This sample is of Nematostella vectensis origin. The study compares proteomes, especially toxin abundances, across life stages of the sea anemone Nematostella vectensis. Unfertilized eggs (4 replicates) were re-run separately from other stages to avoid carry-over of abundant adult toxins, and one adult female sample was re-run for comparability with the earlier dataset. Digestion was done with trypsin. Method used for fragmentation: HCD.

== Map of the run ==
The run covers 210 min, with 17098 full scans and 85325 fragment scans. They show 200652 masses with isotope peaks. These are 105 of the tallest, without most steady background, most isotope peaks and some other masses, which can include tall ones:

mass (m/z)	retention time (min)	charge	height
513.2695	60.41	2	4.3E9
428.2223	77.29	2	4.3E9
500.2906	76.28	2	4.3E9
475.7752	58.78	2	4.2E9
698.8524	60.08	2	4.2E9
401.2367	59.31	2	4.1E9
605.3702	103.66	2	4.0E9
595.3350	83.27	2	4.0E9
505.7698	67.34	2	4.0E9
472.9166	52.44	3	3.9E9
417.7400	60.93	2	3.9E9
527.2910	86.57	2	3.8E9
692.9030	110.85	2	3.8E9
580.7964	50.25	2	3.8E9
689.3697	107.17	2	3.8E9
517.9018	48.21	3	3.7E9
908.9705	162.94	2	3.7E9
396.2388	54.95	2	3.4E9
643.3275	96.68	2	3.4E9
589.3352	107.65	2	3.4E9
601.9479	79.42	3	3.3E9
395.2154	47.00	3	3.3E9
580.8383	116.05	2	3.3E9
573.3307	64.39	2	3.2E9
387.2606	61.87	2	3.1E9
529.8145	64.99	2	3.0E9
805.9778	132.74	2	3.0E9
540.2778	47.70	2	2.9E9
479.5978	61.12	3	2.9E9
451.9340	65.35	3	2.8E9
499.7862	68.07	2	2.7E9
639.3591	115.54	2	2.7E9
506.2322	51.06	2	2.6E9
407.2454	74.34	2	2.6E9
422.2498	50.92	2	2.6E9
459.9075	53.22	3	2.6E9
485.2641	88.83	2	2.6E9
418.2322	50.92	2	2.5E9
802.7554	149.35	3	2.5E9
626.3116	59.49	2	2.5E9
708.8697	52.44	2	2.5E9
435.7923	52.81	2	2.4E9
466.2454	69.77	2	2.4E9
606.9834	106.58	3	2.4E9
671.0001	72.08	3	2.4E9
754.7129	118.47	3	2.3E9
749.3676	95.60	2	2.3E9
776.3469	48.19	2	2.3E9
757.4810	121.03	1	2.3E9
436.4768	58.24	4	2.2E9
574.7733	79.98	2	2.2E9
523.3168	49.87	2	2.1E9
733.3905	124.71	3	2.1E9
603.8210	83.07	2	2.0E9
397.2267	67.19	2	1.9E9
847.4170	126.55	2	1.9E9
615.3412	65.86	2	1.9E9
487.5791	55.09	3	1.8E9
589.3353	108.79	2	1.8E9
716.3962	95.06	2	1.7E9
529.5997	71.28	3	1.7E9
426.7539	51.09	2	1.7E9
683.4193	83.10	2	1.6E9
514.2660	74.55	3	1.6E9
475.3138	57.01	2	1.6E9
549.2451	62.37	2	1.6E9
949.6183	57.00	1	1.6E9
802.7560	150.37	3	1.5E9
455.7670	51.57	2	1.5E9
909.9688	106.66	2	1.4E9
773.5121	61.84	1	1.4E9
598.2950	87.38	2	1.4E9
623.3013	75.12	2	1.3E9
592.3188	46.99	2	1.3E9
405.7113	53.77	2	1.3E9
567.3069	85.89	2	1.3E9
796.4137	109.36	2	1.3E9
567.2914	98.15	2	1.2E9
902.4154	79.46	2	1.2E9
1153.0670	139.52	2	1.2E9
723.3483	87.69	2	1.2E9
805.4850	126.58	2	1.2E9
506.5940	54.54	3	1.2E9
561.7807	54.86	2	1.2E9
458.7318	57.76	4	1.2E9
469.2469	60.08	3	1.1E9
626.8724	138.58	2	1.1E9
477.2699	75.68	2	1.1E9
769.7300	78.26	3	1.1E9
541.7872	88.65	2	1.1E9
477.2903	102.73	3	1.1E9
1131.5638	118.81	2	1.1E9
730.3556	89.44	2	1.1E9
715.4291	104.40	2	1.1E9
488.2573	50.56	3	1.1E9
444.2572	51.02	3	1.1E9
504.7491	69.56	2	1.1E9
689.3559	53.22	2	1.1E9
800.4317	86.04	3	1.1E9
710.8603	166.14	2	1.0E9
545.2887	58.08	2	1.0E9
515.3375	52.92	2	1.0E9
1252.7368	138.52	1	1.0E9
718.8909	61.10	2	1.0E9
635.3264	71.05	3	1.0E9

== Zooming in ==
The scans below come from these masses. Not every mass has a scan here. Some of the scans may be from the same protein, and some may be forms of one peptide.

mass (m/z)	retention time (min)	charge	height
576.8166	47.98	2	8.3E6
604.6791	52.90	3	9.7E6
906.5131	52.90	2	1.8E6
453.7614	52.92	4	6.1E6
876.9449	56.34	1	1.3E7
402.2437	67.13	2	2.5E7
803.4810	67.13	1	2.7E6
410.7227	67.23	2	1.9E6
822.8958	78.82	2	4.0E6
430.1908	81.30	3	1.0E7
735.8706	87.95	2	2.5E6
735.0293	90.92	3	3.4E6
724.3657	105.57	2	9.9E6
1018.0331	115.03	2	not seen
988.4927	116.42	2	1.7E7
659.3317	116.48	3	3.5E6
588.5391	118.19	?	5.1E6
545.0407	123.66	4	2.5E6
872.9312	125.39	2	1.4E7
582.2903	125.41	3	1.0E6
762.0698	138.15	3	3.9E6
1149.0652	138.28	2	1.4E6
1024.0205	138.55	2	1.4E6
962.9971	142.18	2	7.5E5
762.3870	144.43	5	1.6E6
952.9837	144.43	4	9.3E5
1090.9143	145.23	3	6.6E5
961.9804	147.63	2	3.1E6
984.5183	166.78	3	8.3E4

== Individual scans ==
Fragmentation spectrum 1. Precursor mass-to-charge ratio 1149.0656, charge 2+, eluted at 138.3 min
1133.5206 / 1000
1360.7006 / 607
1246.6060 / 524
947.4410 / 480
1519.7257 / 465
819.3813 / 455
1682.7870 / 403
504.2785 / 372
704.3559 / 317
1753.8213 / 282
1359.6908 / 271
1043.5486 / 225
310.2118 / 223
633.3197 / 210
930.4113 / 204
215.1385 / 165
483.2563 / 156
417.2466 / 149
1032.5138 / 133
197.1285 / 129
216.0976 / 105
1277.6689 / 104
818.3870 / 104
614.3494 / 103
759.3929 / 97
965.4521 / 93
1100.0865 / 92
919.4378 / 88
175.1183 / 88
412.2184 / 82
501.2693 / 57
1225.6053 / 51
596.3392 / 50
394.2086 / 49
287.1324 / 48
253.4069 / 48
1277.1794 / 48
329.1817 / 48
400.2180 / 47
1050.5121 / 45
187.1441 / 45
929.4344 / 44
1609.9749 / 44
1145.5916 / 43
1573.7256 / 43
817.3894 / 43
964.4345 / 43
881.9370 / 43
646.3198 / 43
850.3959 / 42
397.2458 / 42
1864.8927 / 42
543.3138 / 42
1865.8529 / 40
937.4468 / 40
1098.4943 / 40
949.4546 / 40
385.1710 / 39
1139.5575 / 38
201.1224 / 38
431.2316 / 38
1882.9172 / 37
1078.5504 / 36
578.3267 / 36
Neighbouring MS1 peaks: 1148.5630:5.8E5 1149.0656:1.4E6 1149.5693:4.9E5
Fragment matches: 417.2466: y4, 504.2785: y5 +S, 633.3197: y6 +E, 704.3559: y7 +A, 819.3813: y8 +D, 947.4410: y9 +Q, 1133.5206: y10 +W, 1246.6060: y11 +L, 1359.6908: y12 +L, 1519.7257: y13 +C(+57.02), 1682.7870: y14 +Y, 1753.8213: y15 +A, 215.1385: b2 +LT, 543.3138: b5 +LSQ, 614.3494: b6 +A, 937.4468: b8 +YC(+57.02), 400.2180: y4-NH3, 929.4344: y9-H2O, 930.4113: y9-NH3, 197.1285: b2-H2O, 310.2118: b3-H2O, 397.2458: b4-H2O, 596.3392: b6-H2O, 919.4378: b8-H2O, 1032.5138: b9-H2O, 1145.5916: b10-H2O, 187.1441: a2, 1139.5575: precursor-H2O^2+, 201.1224: int LS, 216.0976: int SQ, 287.1324: int SQA, 329.1817: int LSQ, 1360.7006: y12 iso1
Rank 1: LTLSQAYC(+57.02)LLWQDAESGNVK via the M+1 peak
Probability correct: 99%

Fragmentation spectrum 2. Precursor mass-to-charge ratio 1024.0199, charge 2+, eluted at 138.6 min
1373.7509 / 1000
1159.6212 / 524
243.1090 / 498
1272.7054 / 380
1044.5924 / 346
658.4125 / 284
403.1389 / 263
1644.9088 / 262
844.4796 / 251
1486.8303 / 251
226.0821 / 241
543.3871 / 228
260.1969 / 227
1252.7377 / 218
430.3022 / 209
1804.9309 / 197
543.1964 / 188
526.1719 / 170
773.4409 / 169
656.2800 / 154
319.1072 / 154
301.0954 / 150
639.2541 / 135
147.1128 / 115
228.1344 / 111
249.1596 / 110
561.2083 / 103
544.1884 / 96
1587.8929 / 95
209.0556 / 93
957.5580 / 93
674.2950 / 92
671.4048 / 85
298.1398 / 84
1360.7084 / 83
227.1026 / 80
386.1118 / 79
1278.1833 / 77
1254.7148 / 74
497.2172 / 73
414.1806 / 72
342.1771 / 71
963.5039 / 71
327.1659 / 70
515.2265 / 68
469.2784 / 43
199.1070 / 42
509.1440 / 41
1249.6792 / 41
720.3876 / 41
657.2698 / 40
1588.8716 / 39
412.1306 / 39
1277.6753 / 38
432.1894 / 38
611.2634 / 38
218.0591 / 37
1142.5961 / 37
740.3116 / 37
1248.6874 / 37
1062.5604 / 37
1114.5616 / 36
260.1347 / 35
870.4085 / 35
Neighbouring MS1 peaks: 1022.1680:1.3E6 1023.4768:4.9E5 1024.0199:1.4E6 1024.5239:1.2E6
Fragment matches: 147.1128: y1 +K, 260.1969: y2 +L, 430.3022: y4 +GI, 543.3871: y5 +L, 658.4125: y6 +D, 773.4409: y7 +D, 844.4796: y8 +A, 957.5580: y9 +L, 1044.5924: y10 +S, 1159.6212: y11 +D, 1272.7054: y12 +L, 1373.7509: y13 +T, 1486.8303: y14 +I, 1587.8929: y15 +T, 1644.9088: y16 +G, 1804.9309: y17 +C(+57.02), 243.1090: b2 +NQ, 403.1389: b3 +C(+57.02), 561.2083: b5 +GT, 674.2950: b6 +I, 1142.5961: y11-NH3, 226.0821: b2-NH3, 386.1118: b3-NH3, 543.1964: b5-H2O, 656.2800: b6-H2O, 657.2698: b6-NH3, 870.4085: b8-H2O, 218.0591: int C(+57.02)G, 301.0954: int C(+57.02)GT-H2O, 319.1072: int C(+57.02)GT, 432.1894: int C(+57.02)GTI
Rank 1: NQC(+57.02)GTITLDSLADDLGILK
Probability correct: 99%

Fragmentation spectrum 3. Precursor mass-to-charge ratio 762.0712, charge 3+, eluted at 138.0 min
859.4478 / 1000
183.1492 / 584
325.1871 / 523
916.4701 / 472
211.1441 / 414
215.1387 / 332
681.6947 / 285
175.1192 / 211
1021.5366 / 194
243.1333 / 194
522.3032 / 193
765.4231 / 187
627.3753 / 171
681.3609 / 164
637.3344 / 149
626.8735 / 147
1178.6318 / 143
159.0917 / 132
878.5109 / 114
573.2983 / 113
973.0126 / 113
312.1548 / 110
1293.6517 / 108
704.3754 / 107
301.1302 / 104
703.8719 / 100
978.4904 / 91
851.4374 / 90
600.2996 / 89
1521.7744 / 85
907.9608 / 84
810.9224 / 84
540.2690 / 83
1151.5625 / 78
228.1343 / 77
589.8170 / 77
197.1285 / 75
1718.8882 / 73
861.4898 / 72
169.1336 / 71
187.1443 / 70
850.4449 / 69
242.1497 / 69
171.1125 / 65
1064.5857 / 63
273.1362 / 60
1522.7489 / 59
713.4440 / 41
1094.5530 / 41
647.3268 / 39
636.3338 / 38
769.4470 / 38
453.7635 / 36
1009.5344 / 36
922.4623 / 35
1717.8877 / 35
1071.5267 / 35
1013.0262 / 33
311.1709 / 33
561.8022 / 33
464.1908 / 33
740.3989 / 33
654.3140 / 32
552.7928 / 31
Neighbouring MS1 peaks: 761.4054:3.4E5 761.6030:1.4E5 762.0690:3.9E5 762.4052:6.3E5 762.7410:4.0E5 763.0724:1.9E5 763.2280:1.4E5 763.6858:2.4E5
Fragment matches: 175.1192: y1 +R, 522.3032: y4 +YAL, 637.3344: y5 +D, 765.4231: y6 +K, 878.5109: y7 +I, 1064.5857: y8 +W, 1178.6318: y9 +N, 589.8170: y9^2+, 1293.6517: y10 +D, 647.3268: y10^2+, 703.8719: y11^2+ +L, 1521.7744: y12 +D, 810.9224: y13^2+ +V, 1717.8877: y14 +P, 859.4478: y14^2+, 916.4701: y15^2+ +N, 973.0126: y16^2+ +L, 1021.5366: y17^2+ +P, 681.3609: y17^3+, 243.1333: b2 +LE, 861.4898: y7-NH3, 850.4449: y14-H2O^2+, 907.9608: y15-NH3^2+, 1013.0262: y17-NH3^2+, 215.1387: a2, 169.1336: int PV-CO, 183.1492: int PL-CO, 197.1285: int PV, 211.1441: int PL, 228.1343: int LN, 273.1362: int NW-CO, 301.1302: int NW, 311.1709: int NPV, 312.1548: int PVD, 325.1871: int PLN, 540.2690: int PVDLD, 636.3338: int PLNPVD, 159.0917: immonium W, 681.6947: y17^3+ iso1, 704.3754: y11^2+ iso1
Rank 1: LEPLNPVDLDNWIKDYALR
Probability correct: 99%

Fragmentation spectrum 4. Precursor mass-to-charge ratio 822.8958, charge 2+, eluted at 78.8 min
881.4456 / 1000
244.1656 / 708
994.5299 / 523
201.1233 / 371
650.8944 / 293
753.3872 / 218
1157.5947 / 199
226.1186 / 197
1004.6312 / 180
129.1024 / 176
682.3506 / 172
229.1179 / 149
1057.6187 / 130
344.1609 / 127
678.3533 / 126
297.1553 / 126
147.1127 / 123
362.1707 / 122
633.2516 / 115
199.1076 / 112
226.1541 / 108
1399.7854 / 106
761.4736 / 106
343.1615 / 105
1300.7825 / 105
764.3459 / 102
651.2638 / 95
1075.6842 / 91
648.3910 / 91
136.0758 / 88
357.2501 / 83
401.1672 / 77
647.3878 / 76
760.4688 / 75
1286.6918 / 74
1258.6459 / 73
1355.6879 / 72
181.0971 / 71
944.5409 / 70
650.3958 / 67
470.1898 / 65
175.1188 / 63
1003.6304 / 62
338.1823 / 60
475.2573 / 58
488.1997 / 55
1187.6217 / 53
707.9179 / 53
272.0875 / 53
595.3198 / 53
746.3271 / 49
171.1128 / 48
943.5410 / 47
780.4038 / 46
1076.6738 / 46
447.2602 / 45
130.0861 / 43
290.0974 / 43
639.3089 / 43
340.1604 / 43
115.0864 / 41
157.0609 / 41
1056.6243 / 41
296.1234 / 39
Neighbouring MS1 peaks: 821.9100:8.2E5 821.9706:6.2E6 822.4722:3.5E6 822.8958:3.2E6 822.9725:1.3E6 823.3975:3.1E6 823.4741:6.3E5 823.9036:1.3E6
Fragment matches: 175.1188: y1 +R, 338.1823: y2 +Y, 595.3198: y5 +SAV, 682.3506: y6 +S, 753.3872: y7 +A, 881.4456: y9 +GA, 994.5299: y10 +L, 1157.5947: y11 +Y, 1258.6459: y12 +T, 1355.6879: y13 +P, 678.3533: y13^2+, 290.0974: b3 +SSD, 488.1997: b5 +PT, 651.2638: b6 +Y, 764.3459: b7 +L, 157.0609: b2-H2O, 272.0875: b3-H2O, 470.1898: b5-H2O, 633.2516: b6-H2O, 746.3271: b7-H2O, 171.1128: int LG, 181.0971: int PT-H2O, 199.1076: int PT, 344.1609: int PTY-H2O, 362.1707: int PTY, 401.1672: int SDPT, 475.2573: int PTYL, 136.0758: immonium Y
Rank 1: SSDPTYLGAASSAVYR
Probability correct: 99%

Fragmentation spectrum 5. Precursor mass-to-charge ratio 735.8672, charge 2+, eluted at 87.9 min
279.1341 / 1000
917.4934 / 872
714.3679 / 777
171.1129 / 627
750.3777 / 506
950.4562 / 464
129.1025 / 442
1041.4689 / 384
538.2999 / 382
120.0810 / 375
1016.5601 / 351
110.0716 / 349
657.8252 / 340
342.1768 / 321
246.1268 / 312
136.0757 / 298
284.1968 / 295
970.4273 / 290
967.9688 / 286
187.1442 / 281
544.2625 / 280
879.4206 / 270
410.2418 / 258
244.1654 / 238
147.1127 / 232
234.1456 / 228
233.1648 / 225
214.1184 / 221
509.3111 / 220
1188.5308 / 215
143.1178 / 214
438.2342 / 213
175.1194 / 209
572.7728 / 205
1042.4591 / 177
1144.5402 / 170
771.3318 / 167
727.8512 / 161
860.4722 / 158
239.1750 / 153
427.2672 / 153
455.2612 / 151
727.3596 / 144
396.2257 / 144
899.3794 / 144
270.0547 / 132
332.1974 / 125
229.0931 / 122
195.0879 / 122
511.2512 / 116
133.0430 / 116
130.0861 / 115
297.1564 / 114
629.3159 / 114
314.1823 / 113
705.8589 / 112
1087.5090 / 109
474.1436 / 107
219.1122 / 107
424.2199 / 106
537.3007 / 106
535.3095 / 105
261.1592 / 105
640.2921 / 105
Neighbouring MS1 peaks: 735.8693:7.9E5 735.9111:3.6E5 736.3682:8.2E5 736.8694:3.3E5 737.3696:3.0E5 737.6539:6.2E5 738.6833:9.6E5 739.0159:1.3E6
Fragment matches: 175.1194: y1 +R, 538.2999: y4 +SYL, 750.3777: y6 +PD, 879.4206: y7 +E, 950.4562: y8 +A, 1087.5090: y9 +H, 544.2625: y9^2+, 1144.5402: y10 +G, 572.7728: y10^2+, 629.3159: y11^2+ +L, 657.8252: y12^2+ +G, 214.1184: b2 +(+43.01)-IG, 129.1025: a1, 727.3596: precursor-NH3^2+, 110.0716: immonium H, 136.0757: immonium Y
Rank 1: (+43.01)-IGLGHAEPDSYLR
Probability correct: 85%

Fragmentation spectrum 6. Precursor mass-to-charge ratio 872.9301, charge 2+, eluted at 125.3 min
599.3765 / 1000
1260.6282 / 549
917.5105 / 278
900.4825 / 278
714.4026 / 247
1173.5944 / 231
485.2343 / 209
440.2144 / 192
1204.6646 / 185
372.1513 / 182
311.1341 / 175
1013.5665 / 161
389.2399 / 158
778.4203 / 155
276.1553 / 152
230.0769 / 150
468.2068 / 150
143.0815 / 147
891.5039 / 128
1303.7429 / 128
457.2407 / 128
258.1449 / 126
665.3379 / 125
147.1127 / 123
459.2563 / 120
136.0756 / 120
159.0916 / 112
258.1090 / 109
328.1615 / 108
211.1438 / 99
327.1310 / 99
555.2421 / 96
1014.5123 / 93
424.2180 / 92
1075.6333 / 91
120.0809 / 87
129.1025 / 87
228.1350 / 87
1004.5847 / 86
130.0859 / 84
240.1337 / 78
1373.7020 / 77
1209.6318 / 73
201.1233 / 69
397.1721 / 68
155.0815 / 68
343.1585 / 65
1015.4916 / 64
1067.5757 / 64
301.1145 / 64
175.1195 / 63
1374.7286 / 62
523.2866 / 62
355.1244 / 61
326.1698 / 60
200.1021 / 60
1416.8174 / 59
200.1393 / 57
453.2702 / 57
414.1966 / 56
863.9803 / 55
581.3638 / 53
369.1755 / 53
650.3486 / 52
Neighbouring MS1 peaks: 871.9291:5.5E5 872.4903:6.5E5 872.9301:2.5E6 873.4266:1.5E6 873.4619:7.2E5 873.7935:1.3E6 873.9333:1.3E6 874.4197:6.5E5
Fragment matches: 147.1127: y1 +K, 276.1553: y2 +E, 389.2399: y3 +L, 599.3765: y5 +PL, 714.4026: y6 +D, 900.4825: y7 +W, 1013.5665: y8 +L, 1173.5944: y9 +C(+57.02), 1260.6282: y10 +S, 1373.7020: y11 +L, 143.0815: b2 +AA, 258.1090: b3 +D, 372.1513: b4 +N, 485.2343: b5 +L, 129.1025: y1-H2O, 130.0859: y1-NH3, 258.1449: y2-H2O, 581.3638: y5-H2O, 355.1244: b4-NH3, 468.2068: b5-NH3, 555.2421: b6-NH3, 457.2407: a5, 200.1393: int NL-CO, 201.1233: int LS, 211.1438: int PL, 228.1350: int NL, 230.0769: int DN, 301.1145: int ADN, 326.1698: int DPL, 343.1585: int DNL, 414.1966: int ADNL, 453.2702: int PLLE, 159.0916: immonium W
Rank 1: AADNLSC(+57.02)LWDPLLEK
Probability correct: 99%

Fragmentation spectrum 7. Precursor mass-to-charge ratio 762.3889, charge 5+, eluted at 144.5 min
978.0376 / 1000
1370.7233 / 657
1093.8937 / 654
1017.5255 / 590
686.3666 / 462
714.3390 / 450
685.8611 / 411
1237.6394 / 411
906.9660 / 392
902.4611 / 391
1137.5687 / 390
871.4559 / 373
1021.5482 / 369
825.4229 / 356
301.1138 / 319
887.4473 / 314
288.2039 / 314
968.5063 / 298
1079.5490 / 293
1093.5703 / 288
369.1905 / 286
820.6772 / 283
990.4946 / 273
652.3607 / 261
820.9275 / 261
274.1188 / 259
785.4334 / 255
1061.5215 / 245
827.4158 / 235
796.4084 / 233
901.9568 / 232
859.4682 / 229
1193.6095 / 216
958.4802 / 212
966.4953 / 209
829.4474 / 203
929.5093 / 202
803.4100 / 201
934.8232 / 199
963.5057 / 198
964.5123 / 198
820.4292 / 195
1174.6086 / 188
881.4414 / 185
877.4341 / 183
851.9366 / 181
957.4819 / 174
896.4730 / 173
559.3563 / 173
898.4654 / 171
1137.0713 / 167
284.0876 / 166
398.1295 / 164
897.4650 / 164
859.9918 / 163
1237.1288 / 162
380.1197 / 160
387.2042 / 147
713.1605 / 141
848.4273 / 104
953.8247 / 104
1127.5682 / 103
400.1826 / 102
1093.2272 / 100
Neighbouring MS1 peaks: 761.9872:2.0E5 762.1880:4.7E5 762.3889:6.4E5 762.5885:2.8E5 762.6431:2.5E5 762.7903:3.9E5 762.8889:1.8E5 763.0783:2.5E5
Fragment matches: 714.3390: y7, 827.4158: y8 +L, 990.4946: y9 +Y, 1061.5215: y10 +A, 1174.6086: y11 +I, 1370.7233: y13 +PV, 685.8611: y13^2+, 785.4334: y15^2+ +AK, 871.4559: y17^2+ +GD, 906.9660: y18^2+ +A, 963.5057: y19^2+ +I, 820.4292: y23^3+, 934.8232: y26^3+ +LDD, 968.5063: y27^3+ +T, 1017.5255: y28^3+ +F, 1093.2272: y31^3+ +GGI, 400.1826: b4, 898.4654: y18-NH3^2+, 301.1138: int NGE, 686.3666: y13^2+ iso1, 1093.5703: y31^3+ iso1
Rank 1: DINGEGGIFTLDDLKEYIAGDAKPVIAYLGHMNGAK via the M+2 peak
Probability correct: 85%

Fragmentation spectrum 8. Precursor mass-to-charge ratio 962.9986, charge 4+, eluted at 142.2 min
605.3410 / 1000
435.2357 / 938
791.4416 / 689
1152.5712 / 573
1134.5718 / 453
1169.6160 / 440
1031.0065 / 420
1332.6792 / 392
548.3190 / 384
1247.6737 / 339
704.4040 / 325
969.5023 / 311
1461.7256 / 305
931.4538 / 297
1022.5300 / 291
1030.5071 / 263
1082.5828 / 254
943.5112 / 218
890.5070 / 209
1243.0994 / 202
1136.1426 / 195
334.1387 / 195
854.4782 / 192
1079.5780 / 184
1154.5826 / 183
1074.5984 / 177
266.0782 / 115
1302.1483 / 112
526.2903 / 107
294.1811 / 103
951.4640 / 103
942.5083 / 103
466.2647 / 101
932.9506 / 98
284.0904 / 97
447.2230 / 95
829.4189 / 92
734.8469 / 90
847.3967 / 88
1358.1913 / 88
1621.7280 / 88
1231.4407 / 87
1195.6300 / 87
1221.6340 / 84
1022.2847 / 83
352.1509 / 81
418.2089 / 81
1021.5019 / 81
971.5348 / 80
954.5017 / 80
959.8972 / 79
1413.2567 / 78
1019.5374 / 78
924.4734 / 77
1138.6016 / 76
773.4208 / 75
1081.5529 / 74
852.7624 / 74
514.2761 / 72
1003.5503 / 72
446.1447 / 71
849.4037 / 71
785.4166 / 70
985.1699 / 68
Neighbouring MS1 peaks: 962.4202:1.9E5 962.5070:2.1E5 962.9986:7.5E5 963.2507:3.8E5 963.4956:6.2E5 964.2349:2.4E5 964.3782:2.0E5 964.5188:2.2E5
Fragment matches: 435.2357: y3 +PYR, 548.3190: y4 +I, 605.3410: y5 +G, 704.4040: y6 +V, 791.4416: y7 +S, 890.5070: y8 +V, 1019.5374: y9 +E, 1134.5718: y10 +D, 1247.6737: y11 +L, 847.3967: b7, 931.4538: b16^2+, 1030.5071: b18^2+ +PT, 1152.5712: b20^2+ +PF, 1138.6016: b31^3+, 418.2089: y3-NH3, 773.4208: y7-H2O, 1021.5019: b18-H2O^2+, 1243.0994: b22-NH3^2+, 526.2903: int PTVLD, 1031.0065: b18^2+ iso1
Rank 1: AFC(+57.02)FAHISWSGDQLKIPTPFPTVLDEVSVGIPYR via the M+1 peak
Probability correct: 90%

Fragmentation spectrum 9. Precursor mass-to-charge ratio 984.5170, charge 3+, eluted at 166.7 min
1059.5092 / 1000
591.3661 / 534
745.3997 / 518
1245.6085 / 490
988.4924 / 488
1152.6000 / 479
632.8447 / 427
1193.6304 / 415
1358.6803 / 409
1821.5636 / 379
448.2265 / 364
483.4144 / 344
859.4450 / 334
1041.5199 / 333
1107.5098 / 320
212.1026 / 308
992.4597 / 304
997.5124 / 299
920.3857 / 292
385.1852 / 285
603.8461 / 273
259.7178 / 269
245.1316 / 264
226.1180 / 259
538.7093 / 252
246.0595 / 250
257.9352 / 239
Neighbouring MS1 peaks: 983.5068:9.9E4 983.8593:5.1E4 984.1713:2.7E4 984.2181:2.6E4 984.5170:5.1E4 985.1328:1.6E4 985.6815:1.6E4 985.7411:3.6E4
Fragment matches: 448.2265: y3 +WSR, 745.3997: y6 +SPI, 859.4450: y7 +N, 988.4924: y8 +E, 1059.5092: y9 +A, 1245.6085: y10 +W, 1358.6803: y11 +L, 591.3661: b6, 632.8447: b12^2+, 1041.5199: y9-H2O, 226.1180: int PQ, 245.1316: int MI
Rank 1: ALLHGVPQGFMIVLDLWAENSPIWSR via the M+2 peak
Probability correct: 50%
Could also be: ALLHGVPQ(+0.98)GFMIVLDLWAENSPIWSR via the M+1 peak (35%)
A deamidated peptide is hard to tell from a heavier isotope of the unmodified one.

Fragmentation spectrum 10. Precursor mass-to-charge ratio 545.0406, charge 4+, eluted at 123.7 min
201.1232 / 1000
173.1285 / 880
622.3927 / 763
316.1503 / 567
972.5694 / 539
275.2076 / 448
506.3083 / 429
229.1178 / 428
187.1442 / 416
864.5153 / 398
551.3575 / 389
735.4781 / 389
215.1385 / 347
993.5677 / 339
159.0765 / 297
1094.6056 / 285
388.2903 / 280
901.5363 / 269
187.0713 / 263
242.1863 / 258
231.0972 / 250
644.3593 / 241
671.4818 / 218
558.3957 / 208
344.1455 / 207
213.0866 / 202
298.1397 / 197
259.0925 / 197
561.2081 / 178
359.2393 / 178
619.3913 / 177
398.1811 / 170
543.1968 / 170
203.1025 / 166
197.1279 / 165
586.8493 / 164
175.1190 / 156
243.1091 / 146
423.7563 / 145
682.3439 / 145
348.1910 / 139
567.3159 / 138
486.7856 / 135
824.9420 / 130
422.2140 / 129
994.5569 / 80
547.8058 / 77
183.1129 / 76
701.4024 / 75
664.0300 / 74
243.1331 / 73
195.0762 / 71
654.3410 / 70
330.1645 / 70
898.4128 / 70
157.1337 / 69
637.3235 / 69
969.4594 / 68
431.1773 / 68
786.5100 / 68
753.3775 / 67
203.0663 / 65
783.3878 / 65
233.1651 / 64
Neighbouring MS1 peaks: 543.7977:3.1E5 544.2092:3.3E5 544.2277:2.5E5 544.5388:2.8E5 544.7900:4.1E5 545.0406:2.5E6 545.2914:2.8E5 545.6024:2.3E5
Fragment matches: 275.2076: y2 +KK, 388.2903: y3 +L, 558.3957: y5 +GI, 671.4818: y6 +L, 786.5100: y7 +D, 901.5363: y8 +D, 972.5694: y9 +A, 486.7856: y9^2+, 586.8493: y11^2+ +SL, 644.3593: y12^2+ +D, 243.1091: b2 +NQ, 561.2081: b5 +C(+57.02)GT, 543.1968: b5-H2O, 298.1397: int LDS-H2O, 316.1503: int LDS, 330.1645: int TLD, 344.1455: int DDL
Rank 1: NQC(+57.02)GTITLDSLADDLGILKK via the M+2 peak
Probability correct: 99%

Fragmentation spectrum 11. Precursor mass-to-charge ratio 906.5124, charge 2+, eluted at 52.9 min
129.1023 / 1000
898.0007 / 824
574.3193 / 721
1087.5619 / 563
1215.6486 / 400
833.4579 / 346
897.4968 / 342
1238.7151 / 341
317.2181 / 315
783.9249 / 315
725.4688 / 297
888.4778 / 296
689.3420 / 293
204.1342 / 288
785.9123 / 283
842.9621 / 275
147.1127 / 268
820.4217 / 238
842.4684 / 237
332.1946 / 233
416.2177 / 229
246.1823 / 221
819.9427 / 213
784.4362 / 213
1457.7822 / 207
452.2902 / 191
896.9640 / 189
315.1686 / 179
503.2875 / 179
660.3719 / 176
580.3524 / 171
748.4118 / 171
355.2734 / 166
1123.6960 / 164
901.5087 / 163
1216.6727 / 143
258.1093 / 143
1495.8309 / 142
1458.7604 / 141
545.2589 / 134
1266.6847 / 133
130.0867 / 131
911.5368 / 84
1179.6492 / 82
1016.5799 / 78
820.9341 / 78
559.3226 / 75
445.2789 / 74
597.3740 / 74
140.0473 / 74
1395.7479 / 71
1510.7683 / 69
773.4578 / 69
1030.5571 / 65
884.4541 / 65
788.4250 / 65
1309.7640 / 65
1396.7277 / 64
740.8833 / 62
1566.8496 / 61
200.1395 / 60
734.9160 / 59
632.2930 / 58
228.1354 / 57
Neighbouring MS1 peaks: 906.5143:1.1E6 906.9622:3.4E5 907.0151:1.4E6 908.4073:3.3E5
Fragment matches: 147.1127: y1 +K, 246.1823: y2 +V, 317.2181: y3 +A, 503.2875: y5 +GE, 574.3193: y6 +A, 689.3420: y7 +D, 788.4250: y8 +V, 901.5087: y9 +L, 1030.5571: y10 +E, 1087.5619: y11 +G, 1215.6486: y12 +K, 1457.7822: y14 +NQ, 785.9123: y15^2+ +L, 842.4684: y16^2+ +L, 355.2734: b3 +KLL, 597.3740: b5 +NQ, 725.4688: b6 +K, 911.5368: b8 +GE, 1123.6960: b10 +LV, 1238.7151: b11 +D, 1309.7640: b12 +A, 1495.8309: b14 +GE, 748.4118: b14^2+, 1566.8496: b15 +A, 783.9249: b15^2+, 833.4579: b16^2+ +V, 129.1023: y1-H2O, 130.0867: y1-NH3, 452.2902: b4-NH3, 580.3524: b5-NH3, 897.4968: precursor-H2O^2+, 898.0007: precursor-NH3^2+, 200.1395: int LN-CO, 228.1354: int LN, 258.1093: int AGE, 315.1686: int KGE
Rank 1: KLLNQKGELVDAGEAVK
Probability correct: 99%

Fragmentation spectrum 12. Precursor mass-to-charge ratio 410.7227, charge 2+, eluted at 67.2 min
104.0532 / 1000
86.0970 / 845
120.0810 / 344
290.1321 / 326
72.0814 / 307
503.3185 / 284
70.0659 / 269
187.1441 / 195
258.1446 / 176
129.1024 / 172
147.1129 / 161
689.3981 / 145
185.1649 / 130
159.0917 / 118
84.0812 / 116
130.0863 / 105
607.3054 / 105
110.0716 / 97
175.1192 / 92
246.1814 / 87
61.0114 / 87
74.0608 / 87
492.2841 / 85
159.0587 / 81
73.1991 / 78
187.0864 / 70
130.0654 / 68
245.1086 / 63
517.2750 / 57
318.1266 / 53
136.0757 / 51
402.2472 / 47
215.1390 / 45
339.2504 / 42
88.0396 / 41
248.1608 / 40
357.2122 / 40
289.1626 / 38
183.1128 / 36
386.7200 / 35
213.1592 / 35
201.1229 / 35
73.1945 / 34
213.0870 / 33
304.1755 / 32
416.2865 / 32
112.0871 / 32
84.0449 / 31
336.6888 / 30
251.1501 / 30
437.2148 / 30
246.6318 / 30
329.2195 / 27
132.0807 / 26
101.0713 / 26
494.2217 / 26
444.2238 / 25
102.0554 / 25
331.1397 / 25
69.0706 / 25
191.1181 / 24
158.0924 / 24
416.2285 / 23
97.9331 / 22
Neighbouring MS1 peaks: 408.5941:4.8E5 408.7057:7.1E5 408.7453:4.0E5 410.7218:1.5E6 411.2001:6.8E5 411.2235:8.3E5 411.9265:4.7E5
Fragment matches: 147.1129: y1 +K, 246.1814: y2 +V, 416.2865: y4 +GL, 503.3185: y5 +S, 689.3981: y6 +W, 318.1266: b2 +MW, 129.1024: y1-H2O, 130.0863: y1-NH3, 336.6888: y6-NH3^2+, 290.1321: a2, 185.1649: int LV-CO, 213.1592: int LV, 258.1446: int SGL, 331.1397: int WSG, 357.2122: int SGLV, 444.2238: int WSGL, 72.0814: immonium V, 84.0812: immonium K-NH3, 86.0970: immonium L/I, 104.0532: immonium M, 159.0917: immonium W
Rank 1: MWSGLVK
Probability correct: 98%

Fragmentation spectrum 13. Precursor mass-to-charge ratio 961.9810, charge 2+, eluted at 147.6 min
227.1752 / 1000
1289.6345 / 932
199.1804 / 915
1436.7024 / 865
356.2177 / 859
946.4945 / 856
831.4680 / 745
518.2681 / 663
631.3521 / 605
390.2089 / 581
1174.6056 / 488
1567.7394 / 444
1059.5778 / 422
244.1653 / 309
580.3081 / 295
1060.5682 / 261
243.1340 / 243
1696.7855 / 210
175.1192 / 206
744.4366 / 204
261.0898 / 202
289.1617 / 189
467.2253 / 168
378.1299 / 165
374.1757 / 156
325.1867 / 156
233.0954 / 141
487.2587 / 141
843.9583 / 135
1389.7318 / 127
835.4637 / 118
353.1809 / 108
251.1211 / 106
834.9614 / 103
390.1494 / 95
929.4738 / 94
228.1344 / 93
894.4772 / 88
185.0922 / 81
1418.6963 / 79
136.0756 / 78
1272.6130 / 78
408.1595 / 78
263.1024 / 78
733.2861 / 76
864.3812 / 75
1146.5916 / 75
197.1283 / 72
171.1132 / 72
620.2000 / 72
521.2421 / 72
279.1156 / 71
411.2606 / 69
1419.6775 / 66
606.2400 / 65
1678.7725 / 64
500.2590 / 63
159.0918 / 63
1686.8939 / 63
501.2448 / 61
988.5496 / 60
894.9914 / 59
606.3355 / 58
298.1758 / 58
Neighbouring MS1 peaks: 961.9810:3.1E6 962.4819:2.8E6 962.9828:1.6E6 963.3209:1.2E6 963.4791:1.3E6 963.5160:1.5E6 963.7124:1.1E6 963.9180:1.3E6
Fragment matches: 175.1192: y1 +R, 289.1617: y2 +N, 390.2089: y3 +T, 518.2681: y4 +Q, 631.3521: y5 +L, 744.4366: y6 +L, 831.4680: y7 +S, 946.4945: y8 +D, 1059.5778: y9 +L, 1174.6056: y10 +D, 1289.6345: y11 +D, 1436.7024: y12 +F, 1567.7394: y13 +M, 1696.7855: y14 +E, 227.1752: b2 +LL, 356.2177: b3 +E, 487.2587: b4 +M, 864.3812: b7 +FDD, 500.2590: y4-H2O, 501.2448: y4-NH3, 929.4738: y8-NH3, 1272.6130: y11-NH3, 1418.6963: y12-H2O, 1419.6775: y12-NH3, 1678.7725: y14-H2O, 199.1804: a2, 233.0954: int EM-CO, 243.1340: int LE, 251.1211: int MF-CO, 261.0898: int EM, 263.1024: int FD, 279.1156: int MF, 374.1757: int LEM, 378.1299: int FDD, 390.1494: int EMF-H2O, 408.1595: int EMF, 521.2421: int LEMF
Rank 1: LLEMFDDLDSLLQTNR
Probability correct: 99%

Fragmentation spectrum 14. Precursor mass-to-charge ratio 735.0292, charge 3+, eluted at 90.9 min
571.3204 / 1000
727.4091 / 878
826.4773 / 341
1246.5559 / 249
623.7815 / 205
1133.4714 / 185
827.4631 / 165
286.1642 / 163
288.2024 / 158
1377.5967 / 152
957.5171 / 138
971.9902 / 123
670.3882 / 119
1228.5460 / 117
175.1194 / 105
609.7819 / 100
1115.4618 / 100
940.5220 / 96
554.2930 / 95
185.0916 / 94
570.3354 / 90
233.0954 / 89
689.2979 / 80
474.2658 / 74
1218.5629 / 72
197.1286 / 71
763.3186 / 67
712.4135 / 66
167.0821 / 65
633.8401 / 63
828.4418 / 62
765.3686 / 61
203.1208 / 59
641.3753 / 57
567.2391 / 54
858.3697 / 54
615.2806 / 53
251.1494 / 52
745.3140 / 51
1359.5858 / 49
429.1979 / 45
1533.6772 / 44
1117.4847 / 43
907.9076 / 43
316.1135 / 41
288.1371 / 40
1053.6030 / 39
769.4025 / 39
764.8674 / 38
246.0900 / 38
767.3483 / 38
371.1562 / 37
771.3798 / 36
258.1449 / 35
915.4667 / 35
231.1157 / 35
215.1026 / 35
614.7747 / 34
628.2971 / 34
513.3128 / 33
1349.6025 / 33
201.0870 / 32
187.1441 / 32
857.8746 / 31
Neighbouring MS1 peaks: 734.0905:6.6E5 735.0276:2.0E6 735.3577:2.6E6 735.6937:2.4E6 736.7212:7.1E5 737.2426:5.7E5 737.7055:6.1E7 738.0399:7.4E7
Fragment matches: 175.1194: y1 +R, 288.2024: y2 +L, 474.2658: y4 +GE, 571.3204: y5 +P, 286.1642: y5^2+, 670.3882: y6 +V, 727.4091: y7 +G, 826.4773: y8 +V, 957.5171: y9 +M, 971.9902: y18^2+, 763.3186: b6, 1133.4714: b10, 567.2391: b10^2+, 1246.5559: b11 +L, 623.7815: b11^2+, 1377.5967: b12 +M, 689.2979: b12^2+, 1533.6772: b14 +VG, 767.3483: b14^2+, 554.2930: y5-NH3, 745.3140: b6-H2O, 1115.4618: b10-H2O, 1228.5460: b11-H2O, 614.7747: b11-H2O^2+, 1359.5858: b12-H2O, 233.0954: a2, 1218.5629: a11, 1349.6025: a12, 167.0821: int PS-H2O, 185.0916: int PS, 197.1286: int VP, 203.1208: int MV-CO, 231.1157: int MV, 246.0900: int MN, 288.1371: int MVG, 371.1562: int PSEG, 615.2806: int PSEGLM
Rank 1: EMNTMRPSEGLMVGVPGELR
Probability correct: 99%

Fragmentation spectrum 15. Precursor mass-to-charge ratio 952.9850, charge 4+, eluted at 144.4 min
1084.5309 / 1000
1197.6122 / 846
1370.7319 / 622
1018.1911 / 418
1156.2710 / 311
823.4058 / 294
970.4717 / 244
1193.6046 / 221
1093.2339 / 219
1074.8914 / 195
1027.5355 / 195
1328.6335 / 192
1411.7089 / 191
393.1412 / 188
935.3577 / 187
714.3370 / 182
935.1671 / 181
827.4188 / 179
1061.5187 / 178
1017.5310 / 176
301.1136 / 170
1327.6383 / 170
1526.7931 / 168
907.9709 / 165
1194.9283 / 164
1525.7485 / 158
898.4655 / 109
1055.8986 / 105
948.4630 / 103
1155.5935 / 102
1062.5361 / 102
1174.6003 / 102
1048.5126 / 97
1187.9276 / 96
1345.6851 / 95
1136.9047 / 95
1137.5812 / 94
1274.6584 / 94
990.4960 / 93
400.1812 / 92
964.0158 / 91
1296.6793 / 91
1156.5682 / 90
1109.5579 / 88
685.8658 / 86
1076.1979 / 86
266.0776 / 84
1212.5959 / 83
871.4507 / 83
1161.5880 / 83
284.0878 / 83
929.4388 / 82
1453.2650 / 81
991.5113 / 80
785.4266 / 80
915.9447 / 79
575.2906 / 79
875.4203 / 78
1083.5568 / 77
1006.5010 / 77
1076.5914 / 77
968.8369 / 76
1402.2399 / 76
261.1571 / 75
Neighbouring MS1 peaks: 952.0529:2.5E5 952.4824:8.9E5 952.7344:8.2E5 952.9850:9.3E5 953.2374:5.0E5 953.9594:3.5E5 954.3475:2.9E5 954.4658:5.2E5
Fragment matches: 714.3370: y7, 827.4188: y8 +L, 990.4960: y9 +Y, 1061.5187: y10 +A, 1174.6003: y11 +I, 1370.7319: y13 +PV, 685.8658: y13^2+, 785.4266: y15^2+ +AK, 871.4507: y17^2+ +GD, 1109.5579: y21^2+, 1017.5310: y28^3+, 1093.2339: y31^3+ +GGI, 400.1812: b4, 898.4655: y18-NH3^2+, 301.1136: int NGE
Rank 1: DINGEGGIFTLDDLKEYIAGDAKPVIAYLGHMNGAK via the M+3 peak
Probability correct: 85%

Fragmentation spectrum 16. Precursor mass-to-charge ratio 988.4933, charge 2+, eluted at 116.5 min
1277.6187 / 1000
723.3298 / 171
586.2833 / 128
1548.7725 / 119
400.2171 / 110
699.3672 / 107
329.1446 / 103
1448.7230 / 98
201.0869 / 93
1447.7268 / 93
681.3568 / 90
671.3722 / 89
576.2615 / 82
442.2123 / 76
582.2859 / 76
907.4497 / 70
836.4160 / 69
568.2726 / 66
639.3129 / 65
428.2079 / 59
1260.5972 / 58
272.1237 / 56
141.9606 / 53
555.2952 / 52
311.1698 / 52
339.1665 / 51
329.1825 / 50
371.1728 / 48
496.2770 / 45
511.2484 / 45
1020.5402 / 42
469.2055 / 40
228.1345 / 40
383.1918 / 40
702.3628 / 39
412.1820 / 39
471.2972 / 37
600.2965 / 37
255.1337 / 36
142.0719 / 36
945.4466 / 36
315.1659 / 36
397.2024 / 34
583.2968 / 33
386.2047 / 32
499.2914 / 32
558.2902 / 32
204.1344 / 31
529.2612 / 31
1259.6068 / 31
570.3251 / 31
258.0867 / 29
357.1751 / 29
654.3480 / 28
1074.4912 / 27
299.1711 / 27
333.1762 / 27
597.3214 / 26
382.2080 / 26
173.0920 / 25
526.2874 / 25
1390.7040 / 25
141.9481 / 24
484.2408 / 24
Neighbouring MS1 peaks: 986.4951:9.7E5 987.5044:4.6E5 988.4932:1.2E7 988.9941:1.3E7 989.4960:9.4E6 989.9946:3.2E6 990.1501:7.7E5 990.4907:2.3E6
Fragment matches: 204.1344: y2 +GK, 333.1762: y3 +E, 576.2615: y5 +NE, 723.3298: y6 +F, 836.4160: y7 +I, 907.4497: y8 +A, 1020.5402: y9 +L, 1277.6187: y11 +PC(+57.02), 639.3129: y11^2+, 1390.7040: y12 +I, 1447.7268: y13 +G, 1548.7725: y14 +T, 201.0869: b2 +AE, 272.1237: b3 +A, 329.1446: b4 +G, 529.2612: b6 +VT, 586.2833: b7 +G, 699.3672: b8 +I, 315.1659: y3-H2O, 1259.6068: y11-H2O, 1260.5972: y11-NH3, 511.2484: b6-H2O, 568.2726: b7-H2O, 681.3568: b8-H2O, 173.0920: a2, 558.2902: a7, 671.3722: a8, 228.1345: int AGV, 329.1825: int AGVT, 357.1751: int EAGV, 371.1728: int IPC(+57.02), 442.2123: int PC(+57.02)LA, 555.2952: int PC(+57.02)LAI, 702.3628: int PC(+57.02)LAIF, 1448.7230: y13 iso1
Rank 1: AEAGVTGIPC(+57.02)LAIFNEEGK
Probability correct: 99%

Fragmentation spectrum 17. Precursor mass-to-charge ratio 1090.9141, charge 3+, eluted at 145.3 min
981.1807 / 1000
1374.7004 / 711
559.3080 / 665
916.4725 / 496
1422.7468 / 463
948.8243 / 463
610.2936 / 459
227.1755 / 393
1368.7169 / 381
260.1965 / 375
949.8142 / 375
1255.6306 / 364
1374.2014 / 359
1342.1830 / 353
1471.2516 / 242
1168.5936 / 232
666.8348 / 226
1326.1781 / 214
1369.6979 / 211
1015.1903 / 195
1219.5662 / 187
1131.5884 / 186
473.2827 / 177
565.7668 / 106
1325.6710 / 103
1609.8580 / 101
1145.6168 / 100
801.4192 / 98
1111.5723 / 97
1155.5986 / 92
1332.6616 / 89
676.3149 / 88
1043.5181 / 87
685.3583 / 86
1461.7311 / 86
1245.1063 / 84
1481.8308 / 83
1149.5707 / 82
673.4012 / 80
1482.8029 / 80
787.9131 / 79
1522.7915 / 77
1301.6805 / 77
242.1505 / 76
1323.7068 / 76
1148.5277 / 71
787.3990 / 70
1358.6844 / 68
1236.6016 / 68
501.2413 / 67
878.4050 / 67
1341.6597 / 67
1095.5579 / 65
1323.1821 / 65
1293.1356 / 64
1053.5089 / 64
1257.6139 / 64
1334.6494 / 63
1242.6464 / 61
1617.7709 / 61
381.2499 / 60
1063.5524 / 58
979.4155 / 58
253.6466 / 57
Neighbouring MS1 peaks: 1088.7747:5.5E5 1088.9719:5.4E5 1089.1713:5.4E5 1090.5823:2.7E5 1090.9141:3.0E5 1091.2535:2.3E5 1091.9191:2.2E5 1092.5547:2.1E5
Fragment matches: 260.1965: y2 +LK, 559.3080: y5 +PSD, 1111.5723: y9, 1168.5936: y10 +G, 1255.6306: y11 +S, 1368.7169: y12 +L, 1609.8580: y14 +QI, 1325.6710: y26^2+, 1374.2014: y27^2+ +P, 1422.7468: y28^2+ +P, 1471.2516: y29^2+ +P, 981.1807: y29^3+, 227.1755: b2 +II, 1326.1781: y26^2+ iso1, 1374.7004: y27^2+ iso1
Rank 1: IITPPPPAGGGAVMSEALQILSGYNFKPSDLK via the M+2 peak
Probability correct: 90%

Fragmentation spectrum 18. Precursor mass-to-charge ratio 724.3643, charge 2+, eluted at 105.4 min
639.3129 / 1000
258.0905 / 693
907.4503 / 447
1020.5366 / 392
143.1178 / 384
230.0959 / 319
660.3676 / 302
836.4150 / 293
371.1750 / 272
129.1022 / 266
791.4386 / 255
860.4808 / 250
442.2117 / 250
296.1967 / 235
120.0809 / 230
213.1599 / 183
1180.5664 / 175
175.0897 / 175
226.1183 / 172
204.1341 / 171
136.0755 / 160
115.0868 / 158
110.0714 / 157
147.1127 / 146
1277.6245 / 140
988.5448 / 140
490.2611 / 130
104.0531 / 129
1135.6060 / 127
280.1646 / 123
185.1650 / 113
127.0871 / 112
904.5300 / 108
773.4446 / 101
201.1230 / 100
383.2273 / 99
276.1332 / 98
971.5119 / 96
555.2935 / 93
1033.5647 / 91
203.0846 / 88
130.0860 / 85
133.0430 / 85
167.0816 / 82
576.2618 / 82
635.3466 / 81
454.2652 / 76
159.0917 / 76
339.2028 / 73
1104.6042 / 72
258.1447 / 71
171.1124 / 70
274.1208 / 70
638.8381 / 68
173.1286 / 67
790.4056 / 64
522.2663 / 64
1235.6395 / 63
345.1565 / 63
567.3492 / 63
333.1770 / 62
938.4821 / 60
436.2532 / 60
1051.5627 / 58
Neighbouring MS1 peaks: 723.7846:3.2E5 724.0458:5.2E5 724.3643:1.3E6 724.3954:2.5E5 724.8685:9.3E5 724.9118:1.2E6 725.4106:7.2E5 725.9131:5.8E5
Against scan 16, the neutral mass is about 528.26 Da lighter. Shared peaks include that scan's y2, y3, y5, y7, y8, y9, y11 and y11^2+. Shifted by that mass: that scan's b8 to 171.1124 (b2 here).
Fragment matches: 147.1127: y1 +K, 204.1341: y2 +G, 333.1770: y3 +E, 576.2618: y5 +NE, 836.4150: y7 +IF, 907.4503: y8 +A, 1020.5366: y9 +L, 1180.5664: y10 +C(+57.02), 1277.6245: y11 +P, 639.3129: y11^2+, 171.1124: b2 +GI, 129.1022: y1-H2O, 130.0860: y1-NH3, 143.1178: a2, 345.1565: int C(+57.02)LA, 371.1750: int IPC(+57.02), 442.2117: int PC(+57.02)LA, 555.2935: int PC(+57.02)LAI, 120.0809: immonium F, 133.0430: immonium C(cam)
Rank 1: GIPC(+57.02)LAIFNEEGK
Probability correct: 99%

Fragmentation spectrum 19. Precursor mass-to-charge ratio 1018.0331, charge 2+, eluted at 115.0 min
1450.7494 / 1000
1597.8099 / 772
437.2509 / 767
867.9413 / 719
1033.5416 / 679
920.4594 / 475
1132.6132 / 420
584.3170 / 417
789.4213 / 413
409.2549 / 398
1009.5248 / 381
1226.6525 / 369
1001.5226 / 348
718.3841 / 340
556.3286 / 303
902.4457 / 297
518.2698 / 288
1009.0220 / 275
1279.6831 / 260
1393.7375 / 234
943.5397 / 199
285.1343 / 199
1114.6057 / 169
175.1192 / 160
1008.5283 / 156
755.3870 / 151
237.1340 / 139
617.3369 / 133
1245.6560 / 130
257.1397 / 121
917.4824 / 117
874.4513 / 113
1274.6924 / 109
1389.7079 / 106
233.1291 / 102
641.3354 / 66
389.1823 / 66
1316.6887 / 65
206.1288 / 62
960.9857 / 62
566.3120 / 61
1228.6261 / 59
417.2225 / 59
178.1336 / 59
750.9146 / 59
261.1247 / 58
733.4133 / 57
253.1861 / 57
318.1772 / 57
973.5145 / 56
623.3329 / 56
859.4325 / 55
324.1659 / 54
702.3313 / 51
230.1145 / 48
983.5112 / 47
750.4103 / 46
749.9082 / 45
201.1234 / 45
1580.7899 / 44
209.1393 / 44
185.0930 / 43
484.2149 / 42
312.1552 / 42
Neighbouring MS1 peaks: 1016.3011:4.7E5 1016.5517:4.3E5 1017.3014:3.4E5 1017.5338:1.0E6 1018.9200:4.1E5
Fragment matches: 175.1192: y1 +R, 417.2225: y3 +NQ, 518.2698: y4 +T, 617.3369: y5 +V, 718.3841: y6 +T, 789.4213: y7 +A, 920.4594: y8 +M, 1033.5416: y9 +L, 1132.6132: y10 +V, 1279.6831: y11 +F, 1393.7375: y12 +N, 1450.7494: y13 +G, 1597.8099: y14 +F, 867.9413: y15^2+ +H, 917.4824: y16^2+ +V, 960.9857: y17^2+ +S, 201.1234: b2 +LS, 437.2509: b4 +VH, 584.3170: b5 +F, 641.3354: b6 +G, 755.3870: b7 +N, 902.4457: b8 +F, 1001.5226: b9 +V, 1114.6057: b10 +L, 1245.6560: b11 +M, 623.3329: b11^2+, 1316.6887: b12 +A, 1580.7899: y14-NH3, 859.4325: y15-NH3^2+, 566.3120: b5-H2O, 983.5112: b9-H2O, 1228.6261: b11-NH3, 749.9082: b14-H2O^2+, 409.2549: a4, 556.3286: a5, 874.4513: a8, 1008.5283: precursor-H2O^2+, 1009.0220: precursor-NH3^2+, 209.1393: int VH-CO, 237.1340: int VH, 257.1397: int HF-CO, 285.1343: int HF, 324.1659: int SVH, 750.4103: b14-H2O^2+ iso1, 750.9146: b14-H2O^2+ iso2, 1009.5248: precursor-NH3^2+ iso1
Rank 1: LSVHFGNFVLMATVTNQR via the M+1 peak
Probability correct: 99%

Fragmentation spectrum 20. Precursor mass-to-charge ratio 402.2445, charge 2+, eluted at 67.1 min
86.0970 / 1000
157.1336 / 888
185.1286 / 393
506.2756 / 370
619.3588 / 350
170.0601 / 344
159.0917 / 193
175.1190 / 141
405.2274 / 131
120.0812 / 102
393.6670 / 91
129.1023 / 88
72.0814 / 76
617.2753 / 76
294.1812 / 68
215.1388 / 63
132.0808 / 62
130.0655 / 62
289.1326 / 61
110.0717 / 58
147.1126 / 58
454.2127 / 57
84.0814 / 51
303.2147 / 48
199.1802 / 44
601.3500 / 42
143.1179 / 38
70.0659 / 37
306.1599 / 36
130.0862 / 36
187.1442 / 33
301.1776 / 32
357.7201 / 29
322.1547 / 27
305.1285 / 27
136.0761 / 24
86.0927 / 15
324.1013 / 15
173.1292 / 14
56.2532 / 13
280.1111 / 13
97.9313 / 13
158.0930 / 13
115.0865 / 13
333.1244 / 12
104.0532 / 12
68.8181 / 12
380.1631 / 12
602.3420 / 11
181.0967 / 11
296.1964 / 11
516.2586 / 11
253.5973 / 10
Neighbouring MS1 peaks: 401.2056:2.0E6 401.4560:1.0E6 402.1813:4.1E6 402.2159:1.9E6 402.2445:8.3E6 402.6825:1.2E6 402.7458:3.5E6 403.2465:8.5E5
Fragment matches: 175.1190: y1 +R, 306.1599: y2 +M, 405.2274: y3 +V, 506.2756: y4 +T, 619.3588: y5 +L, 185.1286: b2 +AL, 158.0930: y1-NH3, 289.1326: y2-NH3, 601.3500: y5-H2O, 301.1776: y5-H2O^2+, 357.7201: y6-H2O^2+, 157.1336: a2, 187.1442: int LT-CO, 215.1388: int LT, 72.0814: immonium V, 86.0970: immonium L/I, 104.0532: immonium M
Rank 1: ALLTVMR
Probability correct: 99%

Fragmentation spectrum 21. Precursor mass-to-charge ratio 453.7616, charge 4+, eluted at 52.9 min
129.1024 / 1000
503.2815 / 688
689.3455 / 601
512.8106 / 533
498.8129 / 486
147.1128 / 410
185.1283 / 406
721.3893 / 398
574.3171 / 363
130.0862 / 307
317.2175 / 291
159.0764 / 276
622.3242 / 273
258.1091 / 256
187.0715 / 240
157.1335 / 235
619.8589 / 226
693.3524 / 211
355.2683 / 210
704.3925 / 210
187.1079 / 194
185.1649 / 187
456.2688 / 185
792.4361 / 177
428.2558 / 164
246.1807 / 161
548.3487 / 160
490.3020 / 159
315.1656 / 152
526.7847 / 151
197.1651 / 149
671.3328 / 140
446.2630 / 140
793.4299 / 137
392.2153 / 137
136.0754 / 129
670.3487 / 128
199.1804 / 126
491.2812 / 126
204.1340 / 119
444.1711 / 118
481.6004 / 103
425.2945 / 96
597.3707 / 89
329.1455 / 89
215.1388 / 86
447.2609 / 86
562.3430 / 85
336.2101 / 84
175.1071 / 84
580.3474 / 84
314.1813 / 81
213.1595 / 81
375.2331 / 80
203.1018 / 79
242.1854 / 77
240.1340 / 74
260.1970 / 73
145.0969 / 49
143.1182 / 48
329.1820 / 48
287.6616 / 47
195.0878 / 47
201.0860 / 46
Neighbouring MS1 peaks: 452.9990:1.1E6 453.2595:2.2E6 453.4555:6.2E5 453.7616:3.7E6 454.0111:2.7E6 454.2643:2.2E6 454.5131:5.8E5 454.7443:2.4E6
Same neutral mass as scan 11, at another charge and at about the same time. Recurring here: scan 11's b3, b5, y1, y2, y3, y5, y6 and y7.
Fragment matches: 147.1128: y1 +K, 246.1807: y2 +V, 317.2175: y3 +A, 446.2630: y4 +E, 503.2815: y5 +G, 574.3171: y6 +A, 287.6616: y6^2+, 689.3455: y7 +D, 242.1854: b2 +KL, 355.2683: b3 +L, 597.3707: b5 +NQ, 456.2688: b8^2+ +KGE, 512.8106: b9^2+ +L, 562.3430: b10^2+ +V, 375.2331: b10^3+, 619.8589: b11^2+ +D, 129.1024: y1-H2O, 130.0862: y1-NH3, 428.2558: y4-H2O, 671.3328: y7-H2O, 580.3474: b5-NH3, 447.2609: b8-H2O^2+, 258.1091: int AGE, 314.1813: int QKG, 315.1656: int KGE, 329.1455: int AGEA
Rank 1: KLLNQKGELVDAGEAVK
Probability correct: 99%

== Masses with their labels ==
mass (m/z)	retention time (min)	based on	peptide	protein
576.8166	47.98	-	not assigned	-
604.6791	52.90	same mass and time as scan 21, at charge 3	KLLNQKGELVDAGEAVK	Thioredoxin domain-containing protein (A7SM08)
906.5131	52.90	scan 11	KLLNQKGELVDAGEAVK	Thioredoxin domain-containing protein (A7SM08)
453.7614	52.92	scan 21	KLLNQKGELVDAGEAVK	Thioredoxin domain-containing protein (A7SM08)
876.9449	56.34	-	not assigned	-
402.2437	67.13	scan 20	ALLTVMR	Uncharacterized protein (A7SX05)
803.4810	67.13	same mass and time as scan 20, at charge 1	ALLTVMR	Uncharacterized protein (A7SX05)
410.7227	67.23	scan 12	MWSGLVK	Alpha-N-acetylglucosaminidase (A7RQ06)
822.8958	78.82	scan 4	SSDPTYLGAASSAVYR	Alpha-N-acetylglucosaminidase (A7RQ06)
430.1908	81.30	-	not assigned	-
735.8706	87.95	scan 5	(+43.01)-IGLGHAEPDSYLR	Uncharacterized protein (A7SX05)
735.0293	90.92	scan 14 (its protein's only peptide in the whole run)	EMNTMRPSEGLMVGVPGELR	Gamma-glutamyltransferase (A7S179) (rests on one peptide)
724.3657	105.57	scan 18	GIPC(+57.02)LAIFNEEGK	Thioredoxin domain-containing protein (A7SM08)
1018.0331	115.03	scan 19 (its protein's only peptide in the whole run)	LSVHFGNFVLMATVTNQR via the M+1 peak	v1g232793 (rests on one peptide)
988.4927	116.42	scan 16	AEAGVTGIPC(+57.02)LAIFNEEGK	Thioredoxin domain-containing protein (A7SM08)
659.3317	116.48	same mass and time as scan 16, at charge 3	AEAGVTGIPC(+57.02)LAIFNEEGK	Thioredoxin domain-containing protein (A7SM08)
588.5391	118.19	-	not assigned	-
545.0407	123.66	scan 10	NQC(+57.02)GTITLDSLADDLGILKK via the M+2 peak	Uncharacterized protein (A7SX05)
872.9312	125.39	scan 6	AADNLSC(+57.02)LWDPLLEK	Uncharacterized protein (A7SX05)
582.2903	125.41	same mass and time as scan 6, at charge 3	AADNLSC(+57.02)LWDPLLEK	Uncharacterized protein (A7SX05)
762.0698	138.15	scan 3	LEPLNPVDLDNWIKDYALR	Alpha-N-acetylglucosaminidase (A7RQ06)
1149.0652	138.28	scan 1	LTLSQAYC(+57.02)LLWQDAESGNVK via the M+1 peak	Uncharacterized protein (A7SX05)
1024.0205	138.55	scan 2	NQC(+57.02)GTITLDSLADDLGILK	Uncharacterized protein (A7SX05)
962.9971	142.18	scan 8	AFC(+57.02)FAHISWSGDQLKIPTPFPTVLDEVSVGIPYR via the M+1 peak	Alpha-N-acetylglucosaminidase (A7RQ06)
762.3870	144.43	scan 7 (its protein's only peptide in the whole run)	DINGEGGIFTLDDLKEYIAGDAKPVIAYLGHMNGAK via the M+2 peak	Gamma-glutamyltransferase (A7S179) (rests on one peptide)
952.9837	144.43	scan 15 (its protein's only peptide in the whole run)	DINGEGGIFTLDDLKEYIAGDAKPVIAYLGHMNGAK via the M+3 peak	Gamma-glutamyltransferase (A7S179) (rests on one peptide)
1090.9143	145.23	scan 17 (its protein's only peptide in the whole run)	IITPPPPAGGGAVMSEALQILSGYNFKPSDLK via the M+2 peak	Gamma-glutamyltransferase (A7S179) (rests on one peptide)
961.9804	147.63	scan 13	LLEMFDDLDSLLQTNR	Alpha-N-acetylglucosaminidase (A7RQ06)
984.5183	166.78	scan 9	ALLHGVPQGFMIVLDLWAENSPIWSR via the M+2 peak (uncertain)	Alpha-N-acetylglucosaminidase (A7RQ06)

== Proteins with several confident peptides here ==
- Scans 1, 2, 5, 6, 10 and 20: 6 peptides of Uncharacterized protein (NEMVEDRAFT_v1g247874, A7SX05). These scans cover residues 46-65, 159-178 and 205-239 of its 271 residues.
- Scans 3, 4, 8, 9, 12 and 13: 6 peptides of Alpha-N-acetylglucosaminidase (NEMVEDRAFT_v1g89359, A7RQ06). These scans cover residues 33-66, 259-274, 305-330, 402-420, 536-551 and 599-605 of its 675 residues.
- Scans 7, 14, 15 and 17: 3 peptides of Gamma-glutamyltransferase (NEMVEDRAFT_v1g100407, A7S179). These scans cover residues 112-131 and 233-300 of its 561 residues.
- Scans 11, 16, 18 and 21: 3 peptides of Thioredoxin domain-containing protein (NEMVEDRAFT_v1g246117, A7SM08). These scans cover residues 19-35 and 113-131 of its 159 residues.